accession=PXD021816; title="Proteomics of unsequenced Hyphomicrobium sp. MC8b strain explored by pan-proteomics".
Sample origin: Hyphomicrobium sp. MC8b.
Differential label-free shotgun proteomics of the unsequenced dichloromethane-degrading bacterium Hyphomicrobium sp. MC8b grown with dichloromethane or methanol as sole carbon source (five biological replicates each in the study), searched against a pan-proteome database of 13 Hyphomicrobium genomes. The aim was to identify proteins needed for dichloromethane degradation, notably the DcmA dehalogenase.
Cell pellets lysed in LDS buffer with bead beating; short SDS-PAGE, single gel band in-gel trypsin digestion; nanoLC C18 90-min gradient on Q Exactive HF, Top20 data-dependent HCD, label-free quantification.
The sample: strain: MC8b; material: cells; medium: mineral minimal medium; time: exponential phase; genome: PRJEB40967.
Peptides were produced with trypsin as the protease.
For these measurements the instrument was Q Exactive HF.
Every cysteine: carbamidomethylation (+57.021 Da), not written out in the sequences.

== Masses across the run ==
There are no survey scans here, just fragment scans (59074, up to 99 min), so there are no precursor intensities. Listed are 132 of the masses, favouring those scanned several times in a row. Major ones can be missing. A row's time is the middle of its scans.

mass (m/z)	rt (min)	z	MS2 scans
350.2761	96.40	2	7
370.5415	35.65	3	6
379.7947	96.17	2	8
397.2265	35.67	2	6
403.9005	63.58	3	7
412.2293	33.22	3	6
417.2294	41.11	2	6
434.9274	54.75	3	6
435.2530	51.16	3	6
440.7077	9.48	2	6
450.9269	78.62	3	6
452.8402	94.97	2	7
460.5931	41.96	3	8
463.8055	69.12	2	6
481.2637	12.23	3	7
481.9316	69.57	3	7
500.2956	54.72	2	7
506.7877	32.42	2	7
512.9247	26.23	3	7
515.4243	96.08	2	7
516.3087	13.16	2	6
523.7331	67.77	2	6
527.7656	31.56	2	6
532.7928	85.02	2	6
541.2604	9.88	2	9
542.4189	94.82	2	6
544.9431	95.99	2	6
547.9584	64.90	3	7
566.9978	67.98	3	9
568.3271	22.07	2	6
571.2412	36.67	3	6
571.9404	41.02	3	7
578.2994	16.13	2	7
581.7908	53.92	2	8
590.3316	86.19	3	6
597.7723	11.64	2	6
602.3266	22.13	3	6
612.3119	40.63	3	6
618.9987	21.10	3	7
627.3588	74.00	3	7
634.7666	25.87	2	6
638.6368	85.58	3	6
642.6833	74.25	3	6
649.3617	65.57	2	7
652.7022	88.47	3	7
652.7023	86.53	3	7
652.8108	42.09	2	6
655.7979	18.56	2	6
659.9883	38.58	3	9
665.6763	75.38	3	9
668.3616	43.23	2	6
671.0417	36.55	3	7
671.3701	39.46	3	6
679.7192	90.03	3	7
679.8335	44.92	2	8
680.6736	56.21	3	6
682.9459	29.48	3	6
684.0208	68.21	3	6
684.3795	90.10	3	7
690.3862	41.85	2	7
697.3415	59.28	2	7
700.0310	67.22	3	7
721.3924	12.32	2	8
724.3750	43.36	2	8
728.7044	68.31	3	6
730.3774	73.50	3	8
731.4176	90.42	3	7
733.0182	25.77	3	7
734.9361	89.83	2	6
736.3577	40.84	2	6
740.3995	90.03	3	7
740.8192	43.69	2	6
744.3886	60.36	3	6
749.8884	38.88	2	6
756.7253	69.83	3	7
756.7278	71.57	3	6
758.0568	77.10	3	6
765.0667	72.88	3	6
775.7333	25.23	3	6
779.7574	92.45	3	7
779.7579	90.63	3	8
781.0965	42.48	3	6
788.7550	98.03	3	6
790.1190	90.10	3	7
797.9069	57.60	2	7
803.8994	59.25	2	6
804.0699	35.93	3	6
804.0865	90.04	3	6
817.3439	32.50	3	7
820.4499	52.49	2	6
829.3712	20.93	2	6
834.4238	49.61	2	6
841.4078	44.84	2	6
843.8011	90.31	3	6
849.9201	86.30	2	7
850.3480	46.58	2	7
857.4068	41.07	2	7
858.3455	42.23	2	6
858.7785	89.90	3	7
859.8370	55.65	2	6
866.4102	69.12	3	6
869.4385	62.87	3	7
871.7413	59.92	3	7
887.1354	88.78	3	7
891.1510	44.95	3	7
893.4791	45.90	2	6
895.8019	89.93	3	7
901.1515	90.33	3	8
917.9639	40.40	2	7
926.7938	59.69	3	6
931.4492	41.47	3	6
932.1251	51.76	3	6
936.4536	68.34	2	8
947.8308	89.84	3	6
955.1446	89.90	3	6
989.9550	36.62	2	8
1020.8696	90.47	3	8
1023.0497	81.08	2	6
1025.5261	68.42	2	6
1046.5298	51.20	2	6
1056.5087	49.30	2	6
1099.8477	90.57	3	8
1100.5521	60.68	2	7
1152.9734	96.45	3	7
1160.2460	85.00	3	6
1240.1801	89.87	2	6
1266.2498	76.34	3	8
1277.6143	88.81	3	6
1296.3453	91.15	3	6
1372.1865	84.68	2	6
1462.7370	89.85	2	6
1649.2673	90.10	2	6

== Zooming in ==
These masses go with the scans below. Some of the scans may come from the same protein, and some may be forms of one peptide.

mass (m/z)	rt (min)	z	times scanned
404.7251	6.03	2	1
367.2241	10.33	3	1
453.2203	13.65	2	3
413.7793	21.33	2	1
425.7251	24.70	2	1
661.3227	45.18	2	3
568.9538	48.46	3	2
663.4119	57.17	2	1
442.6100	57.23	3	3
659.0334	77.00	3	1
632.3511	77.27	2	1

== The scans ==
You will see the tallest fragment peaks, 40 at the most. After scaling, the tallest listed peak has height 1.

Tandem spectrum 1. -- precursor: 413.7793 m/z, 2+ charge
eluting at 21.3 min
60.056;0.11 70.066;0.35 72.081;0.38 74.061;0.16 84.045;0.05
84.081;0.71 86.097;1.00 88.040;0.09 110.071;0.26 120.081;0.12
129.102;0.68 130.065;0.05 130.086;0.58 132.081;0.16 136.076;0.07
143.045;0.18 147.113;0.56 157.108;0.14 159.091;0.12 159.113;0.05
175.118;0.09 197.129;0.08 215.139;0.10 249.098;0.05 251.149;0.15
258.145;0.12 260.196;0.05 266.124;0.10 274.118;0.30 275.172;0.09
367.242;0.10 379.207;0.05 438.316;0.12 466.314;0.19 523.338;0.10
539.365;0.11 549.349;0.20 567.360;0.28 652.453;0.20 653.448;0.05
Candidate peptides:
  RPLVTLK (confidence 0.90)
Source protein: Riboflavin biosynthesis protein RibD (SAMN04488557_1926, A0A1I7NF69, Hyphomicrobium facile)
Explained peaks: 86.097 is L/I immonium | 84.081 is K-NH3 immonium | 129.102 is y(1)-H2O | 130.086 is y(1)-NH3 | 147.113 is y(1) | 72.081 is V immonium | 70.066 is P immonium | 567.360 is b(5) | 549.349 is b(5)-H2O | 466.314 is b(4) | 74.061 is T immonium | 438.316 is a(4) | 539.365 is a(5) | 367.242 is b(3) | 215.139 is int. TL | 197.129 is int. TL-H2O | 260.196 is y(2)

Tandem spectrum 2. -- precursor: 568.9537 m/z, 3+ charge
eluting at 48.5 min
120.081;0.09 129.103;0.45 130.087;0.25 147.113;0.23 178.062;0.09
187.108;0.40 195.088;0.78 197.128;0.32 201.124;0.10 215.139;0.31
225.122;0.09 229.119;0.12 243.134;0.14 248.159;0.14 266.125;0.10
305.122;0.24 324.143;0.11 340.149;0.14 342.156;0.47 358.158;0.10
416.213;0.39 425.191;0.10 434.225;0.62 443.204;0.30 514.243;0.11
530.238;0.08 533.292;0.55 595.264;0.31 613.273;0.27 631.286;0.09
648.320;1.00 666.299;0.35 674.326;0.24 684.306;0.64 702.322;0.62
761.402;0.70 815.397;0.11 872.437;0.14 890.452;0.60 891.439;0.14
Candidate peptides:
  GHFTSTAIELDVEGTK (confidence 0.99)
Explained peaks: 648.320 is y(6) | 195.088 is b(2) | 761.402 is y(7) | 684.306 is b(7)-H2O | 434.225 is y(4) | 702.322 is b(7) | 890.452 is y(8) | 533.292 is y(5) | 342.156 is b(3) | 129.103 is y(1)-H2O | 416.213 is y(4)-H2O | 215.139 is int. IE-CO | 443.204 is b(4) | 613.273 is b(6)-H2O | 130.087 is y(1)-NH3 | 674.326 is a(7) | 147.113 is y(1) | 243.134 is int. IE | 248.159 is y(2) | 872.437 is y(8)-H2O | 229.119 is int. LD | 324.143 is b(3)-H2O | 815.397 is b(8) | 201.124 is int. LD-CO | 425.191 is b(4)-H2O | 225.122 is int. IE-H2O | 631.286 is b(6) | 120.081 is F immonium | 530.238 is b(5)

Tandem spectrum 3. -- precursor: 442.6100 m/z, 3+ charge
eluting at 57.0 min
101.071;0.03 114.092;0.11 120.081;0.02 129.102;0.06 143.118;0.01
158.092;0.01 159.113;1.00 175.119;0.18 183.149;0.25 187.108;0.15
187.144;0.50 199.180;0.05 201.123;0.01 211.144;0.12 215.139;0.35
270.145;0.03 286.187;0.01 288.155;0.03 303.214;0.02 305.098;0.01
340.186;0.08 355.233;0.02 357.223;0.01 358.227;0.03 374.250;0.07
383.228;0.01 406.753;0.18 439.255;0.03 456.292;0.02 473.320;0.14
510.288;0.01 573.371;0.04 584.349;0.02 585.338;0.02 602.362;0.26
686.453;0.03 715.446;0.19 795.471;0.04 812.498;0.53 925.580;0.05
Candidate peptides:
  SVTLIPLEVAKR (confidence 0.99)
Source protein: Uncharacterized protein (SAMN04488557_2531, A0A1I7NKQ6, Hyphomicrobium facile)
Explained peaks: 159.113 is a(2) | 812.498 is y(7) | 187.144 is int. TL-CO | 215.139 is int. TL | 602.362 is y(5) | 183.149 is int. IP-CO | 715.446 is y(6) | 175.119 is y(1) | 406.753 is y(7)++ | 187.108 is b(2) | 473.320 is y(4) | 211.144 is int. IP | 340.186 is int. PLE | 374.250 is y(3) | 925.580 is y(8) | 795.471 is y(7)-NH3 | 439.255 is int. PLEV | 288.155 is b(3) | 270.145 is b(3)-H2O | 358.227 is y(6)++ | 584.349 is y(5)-H2O | 585.338 is y(5)-NH3 | 303.214 is y(2) | 456.292 is y(4)-NH3 | 158.092 is y(1)-NH3 | 357.223 is y(3)-NH3 | 286.187 is y(2)-NH3 | 201.123 is int. VT | 383.228 is b(4)-H2O | 510.288 is int. PLEVA

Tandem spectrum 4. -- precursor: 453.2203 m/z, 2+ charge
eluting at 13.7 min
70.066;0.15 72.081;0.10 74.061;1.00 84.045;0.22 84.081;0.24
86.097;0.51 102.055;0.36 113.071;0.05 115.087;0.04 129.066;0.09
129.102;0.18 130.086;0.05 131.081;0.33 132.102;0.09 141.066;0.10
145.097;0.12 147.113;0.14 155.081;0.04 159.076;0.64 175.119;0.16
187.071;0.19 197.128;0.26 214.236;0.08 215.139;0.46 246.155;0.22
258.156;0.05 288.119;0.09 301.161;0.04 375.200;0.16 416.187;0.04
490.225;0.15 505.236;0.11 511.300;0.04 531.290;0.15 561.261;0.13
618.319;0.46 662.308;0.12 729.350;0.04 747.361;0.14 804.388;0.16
Candidate peptides:
  TGESGRDAI (confidence 0.90)
Source protein: Nitrogen regulatory protein P-II (SAMN04488557_1076, A0A1I7N232, Hyphomicrobium facile)
Explained peaks: 74.061 is a(1) | 159.076 is b(2) | 86.097 is L/I immonium | 618.319 is y(6) | 102.055 is E immonium | 131.081 is a(2) | 84.045 is E-H2O immonium | 187.071 is int. GE | 804.388 is y(8) | 531.290 is y(5) | 747.361 is y(7) | 141.066 is b(2)-H2O | 132.102 is y(1) | 288.119 is b(3) | 416.187 is int. SGRD | 301.161 is int. SGR | 729.350 is y(7)-H2O

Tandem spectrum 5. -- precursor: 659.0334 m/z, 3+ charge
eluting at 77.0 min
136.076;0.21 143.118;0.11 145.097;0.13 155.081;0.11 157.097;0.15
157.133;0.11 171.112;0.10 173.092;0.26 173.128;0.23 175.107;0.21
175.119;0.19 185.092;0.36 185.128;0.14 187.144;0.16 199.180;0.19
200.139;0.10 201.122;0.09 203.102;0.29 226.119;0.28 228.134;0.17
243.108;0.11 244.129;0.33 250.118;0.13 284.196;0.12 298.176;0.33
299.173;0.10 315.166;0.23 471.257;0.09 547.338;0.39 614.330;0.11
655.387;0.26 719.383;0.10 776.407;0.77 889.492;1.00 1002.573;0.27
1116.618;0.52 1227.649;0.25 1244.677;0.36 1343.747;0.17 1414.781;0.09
Candidate peptides:
  TTIATAAVQNILGGDKLMR via the M+2 peak (confidence 0.99)
Source protein: Citronellol/citronellal dehydrogenase (SAMN04488557_2126, A0A1I7NGR8, Hyphomicrobium facile)
Explained peaks: 889.492 is y(8) | 776.407 is y(7) | 1116.618 is y(10) | 547.338 is y(4) | 185.092 is b(2)-H2O | 1244.677 is y(11) | 298.176 is b(3)-H2O | 244.129 is int. DK | 203.102 is b(2) | 1002.573 is y(9) | 173.092 is int. AT | 1227.649 is y(11)-NH3 | 315.166 is int. ATAA | 175.107 is a(2) | 175.119 is y(1) | 1343.747 is y(12) | 228.134 is int. VQ | 185.128 is int. IA | 145.097 is int. AT-CO | 284.196 is int. ILG | 157.133 is int. IA-CO | 143.118 is int. AV-CO | 614.330 is y(11)-NH3++ | 155.081 is int. AT-H2O | 243.108 is int. QN | 299.173 is int. AVQ | 171.112 is int. AV | 200.139 is int. VQ-CO | 719.383 is y(6) | 1414.781 is y(13)

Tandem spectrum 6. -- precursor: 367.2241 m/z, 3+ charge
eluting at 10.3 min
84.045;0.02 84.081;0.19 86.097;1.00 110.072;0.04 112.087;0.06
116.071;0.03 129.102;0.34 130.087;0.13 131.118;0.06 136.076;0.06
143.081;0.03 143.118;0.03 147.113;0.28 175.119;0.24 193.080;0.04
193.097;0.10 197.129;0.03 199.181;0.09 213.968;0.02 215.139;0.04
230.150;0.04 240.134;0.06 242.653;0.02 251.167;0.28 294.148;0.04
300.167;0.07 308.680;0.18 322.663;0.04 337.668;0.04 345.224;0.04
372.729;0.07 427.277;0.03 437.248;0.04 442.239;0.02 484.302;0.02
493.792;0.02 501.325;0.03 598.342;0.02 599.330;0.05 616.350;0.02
Candidate peptides:
  IIEKN[Deamidated]GIRR (confidence 0.99)
Source protein: a variant or close relative of Small ribosomal subunit protein uS15 (rpsO, N0BCP3, Hyphomicrobium denitrificans)
Explained peaks: 86.097 is L/I immonium | 251.167 is y(4)++ | 175.119 is y(1) | 84.081 is K-NH3 immonium | 308.680 is y(5)++ | 199.181 is a(2) | 300.167 is y(5)-NH3++ | 372.729 is y(6)++ | 112.087 is R-NH3 immonium | 437.248 is y(7)++ | 501.325 is y(4) | 427.277 is y(3)-NH3 | 242.653 is y(4)-NH3++ | 84.045 is E-H2O immonium | 493.792 is y(8)++ | 484.302 is y(4)-NH3 | 442.239 is int. N[Deamidated]GIR | 616.350 is y(5)

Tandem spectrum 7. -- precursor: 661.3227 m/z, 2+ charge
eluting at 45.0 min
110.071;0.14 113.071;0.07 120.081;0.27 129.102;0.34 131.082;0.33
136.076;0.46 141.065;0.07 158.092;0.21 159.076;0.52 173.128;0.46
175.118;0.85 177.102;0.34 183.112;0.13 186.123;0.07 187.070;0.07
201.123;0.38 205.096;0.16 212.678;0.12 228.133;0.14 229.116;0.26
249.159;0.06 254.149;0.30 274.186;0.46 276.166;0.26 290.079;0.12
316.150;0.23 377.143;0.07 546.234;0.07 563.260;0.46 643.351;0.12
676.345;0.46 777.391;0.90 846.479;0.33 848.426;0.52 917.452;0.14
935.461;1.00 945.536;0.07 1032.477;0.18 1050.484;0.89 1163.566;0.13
Candidate peptides:
  ASLDSATLCEVR (confidence 0.99)
Source protein: Uncharacterized protein (SAMN04488557_2531, A0A1I7NKQ6, Hyphomicrobium facile)
Explained peaks: 935.461 is y(8) | 777.391 is y(6) | 1050.484 is y(9) | 175.118 is y(1) | 848.426 is y(7) | 159.076 is b(2) | 274.186 is y(2) | 563.260 is y(4) | 173.128 is int. SL-CO | 676.345 is y(5) | 201.123 is int. SL | 131.082 is a(2) | 254.149 is b(3)-H2O | 229.116 is int. LD | 316.150 is int. SLD | 158.092 is y(1)-NH3 | 1032.477 is y(9)-H2O | 917.452 is y(8)-H2O | 1163.566 is y(10) | 183.112 is int. SL-H2O | 290.079 is int. CE | 546.234 is y(4)-NH3 | 141.065 is b(2)-H2O

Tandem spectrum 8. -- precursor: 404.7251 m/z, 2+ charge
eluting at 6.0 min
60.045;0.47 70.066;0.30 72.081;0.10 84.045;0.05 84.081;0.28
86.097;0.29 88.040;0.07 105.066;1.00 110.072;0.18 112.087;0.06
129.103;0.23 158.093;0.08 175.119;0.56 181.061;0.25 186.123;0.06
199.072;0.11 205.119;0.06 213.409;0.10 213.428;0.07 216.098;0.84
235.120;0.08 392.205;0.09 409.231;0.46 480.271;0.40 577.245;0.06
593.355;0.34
Candidate peptides:
  SQIAPHR (confidence 0.98)
Source protein: Small ribosomal subunit protein uS15 (rpsO, N0BCP3, Hyphomicrobium denitrificans)
Explained peaks: 216.098 is b(2) | 175.119 is y(1) | 60.045 is a(1) | 409.231 is y(3) | 480.271 is y(4) | 593.355 is y(5) | 70.066 is P immonium | 86.097 is L/I immonium | 110.072 is H immonium | 199.072 is b(2)-NH3 | 392.205 is y(3)-NH3 | 235.120 is int. PH | 158.093 is y(1)-NH3 | 112.087 is R-NH3 immonium | 84.045 is Q-NH3 immonium

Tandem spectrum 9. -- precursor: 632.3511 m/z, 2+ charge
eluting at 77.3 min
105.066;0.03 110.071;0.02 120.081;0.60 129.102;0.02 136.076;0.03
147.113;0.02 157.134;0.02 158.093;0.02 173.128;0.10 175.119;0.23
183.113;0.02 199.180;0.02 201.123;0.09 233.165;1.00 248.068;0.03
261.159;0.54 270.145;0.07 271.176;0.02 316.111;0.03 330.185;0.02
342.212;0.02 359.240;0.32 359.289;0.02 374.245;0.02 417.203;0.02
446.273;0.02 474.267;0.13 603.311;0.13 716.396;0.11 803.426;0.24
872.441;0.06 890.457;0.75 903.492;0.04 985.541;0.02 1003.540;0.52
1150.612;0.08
Candidate peptides:
  IFISSIEDAIR (confidence 0.98)
Source protein: Nitrogen regulatory protein P-II (SAMN04488557_1076, A0A1I7N232, Hyphomicrobium facile)
Explained peaks: 233.165 is a(2) | 890.457 is y(8) | 120.081 is F immonium | 261.159 is b(2) | 1003.540 is y(9) | 359.240 is y(3) | 803.426 is y(7) | 175.119 is y(1) | 603.311 is y(5) | 474.267 is y(4) | 716.396 is y(6) | 173.128 is int. IS-CO | 201.123 is int. IS | 1150.612 is y(10) | 872.441 is y(8)-H2O | 271.176 is y(2)-NH3 | 374.245 is b(3) | 342.212 is y(3)-NH3 | 158.093 is y(1)-NH3 | 183.113 is int. IS-H2O

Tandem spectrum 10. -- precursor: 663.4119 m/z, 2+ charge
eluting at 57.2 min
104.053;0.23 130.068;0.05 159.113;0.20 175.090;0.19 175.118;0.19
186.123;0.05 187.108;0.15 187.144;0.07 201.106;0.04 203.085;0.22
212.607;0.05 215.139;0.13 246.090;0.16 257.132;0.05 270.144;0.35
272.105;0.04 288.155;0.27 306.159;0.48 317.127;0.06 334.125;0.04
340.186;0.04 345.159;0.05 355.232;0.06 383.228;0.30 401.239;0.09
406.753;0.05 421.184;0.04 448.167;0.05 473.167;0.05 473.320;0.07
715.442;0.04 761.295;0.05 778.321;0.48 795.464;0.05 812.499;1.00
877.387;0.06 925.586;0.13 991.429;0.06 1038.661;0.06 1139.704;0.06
Same neutral mass as scan 3, at another charge and at about the same time. Recurring here: that scan's b(2), b(3), y(1), y(4), y(6), y(7), y(7)++ and y(8).
Candidate peptides:
  SVTLIPLEVAKR (confidence 0.99)
Source protein: Uncharacterized protein (SAMN04488557_2531, A0A1I7NKQ6, Hyphomicrobium facile)
Explained peaks: 812.499 is y(7) | 270.144 is b(3)-H2O | 383.228 is b(4)-H2O | 288.155 is b(3) | 159.113 is a(2) | 175.118 is y(1) | 187.108 is b(2) | 925.586 is y(8) | 215.139 is int. TL | 401.239 is b(4) | 187.144 is int. TL-CO | 473.320 is y(4) | 1139.704 is y(10) | 1038.661 is y(9) | 406.753 is y(7)++ | 795.464 is y(7)-NH3 | 340.186 is int. PLE | 715.442 is y(6)
Likely interfering peptide: MAMNVPMEDMR (2+, m/z 662.78): 203.085 is b(2) | 306.159 is y(2) | 334.125 is b(3) | 421.184 is y(3) | 448.167 is b(4) | 778.321 is y(6) | 877.387 is y(7) | 991.429 is y(8)

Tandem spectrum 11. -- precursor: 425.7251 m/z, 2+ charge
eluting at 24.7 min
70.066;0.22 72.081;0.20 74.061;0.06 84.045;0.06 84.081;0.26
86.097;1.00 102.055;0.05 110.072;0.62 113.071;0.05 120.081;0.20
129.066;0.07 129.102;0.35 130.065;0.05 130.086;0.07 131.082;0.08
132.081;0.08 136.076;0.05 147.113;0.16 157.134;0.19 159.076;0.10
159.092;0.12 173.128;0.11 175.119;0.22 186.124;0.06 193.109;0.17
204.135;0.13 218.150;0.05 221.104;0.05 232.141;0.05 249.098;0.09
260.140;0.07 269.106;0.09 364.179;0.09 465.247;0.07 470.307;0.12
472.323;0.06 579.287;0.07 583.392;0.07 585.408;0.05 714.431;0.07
Candidate peptides:
  ASLNGGFGK (confidence 0.90)
Explained peaks: 86.097 is L/I immonium | 129.102 is y(1)-H2O | 84.081 is K-NH3 immonium | 120.081 is F immonium | 147.113 is y(1) | 204.135 is y(2) | 159.076 is b(2) | 131.082 is a(2) | 465.247 is y(5) | 130.086 is y(1)-NH3 | 579.287 is y(6) | 186.124 is y(2)-H2O

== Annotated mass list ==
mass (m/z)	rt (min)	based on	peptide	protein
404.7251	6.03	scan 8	SQIAPHR	rpsO
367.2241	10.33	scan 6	IIEKN[Deamidated]GIRR	a variant or close relative of rpsO
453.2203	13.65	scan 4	TGESGRDAI	Nitrogen regulatory protein P-II (A0A1I7N232)
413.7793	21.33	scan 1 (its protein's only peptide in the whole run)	RPLVTLK	Riboflavin biosynthesis protein RibD (A0A1I7NF69) (rests on one peptide)
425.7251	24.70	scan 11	ASLNGGFGK	-
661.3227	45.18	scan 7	ASLDSATLCEVR	Uncharacterized protein (A0A1I7NKQ6)
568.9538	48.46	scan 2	GHFTSTAIELDVEGTK	-
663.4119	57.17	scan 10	SVTLIPLEVAKR	Uncharacterized protein (A0A1I7NKQ6)
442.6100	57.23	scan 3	SVTLIPLEVAKR	Uncharacterized protein (A0A1I7NKQ6)
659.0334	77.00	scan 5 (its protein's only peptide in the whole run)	TTIATAAVQNILGGDKLMR via the M+2 peak	Citronellol/citronellal dehydrogenase (A0A1I7NGR8) (rests on one peptide)
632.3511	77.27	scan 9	IFISSIEDAIR	Nitrogen regulatory protein P-II (A0A1I7N232)

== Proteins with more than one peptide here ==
- Scans 3, 7 and 10: 2 peptides of Uncharacterized protein (SAMN04488557_2531, A0A1I7NKQ6, Hyphomicrobium facile). These scans cover residues 48-59 and 95-106 of its 154 residues.
- Scans 4 and 9: 2 peptides of Nitrogen regulatory protein P-II (SAMN04488557_1076, A0A1I7N232, Hyphomicrobium facile). These scans cover residues 91-101 and 104-112 of its 112 residues.
- Scans 6 and 8: 2 peptides of Small ribosomal subunit protein uS15 (rpsO, N0BCP3, Hyphomicrobium denitrificans) or of its close relatives.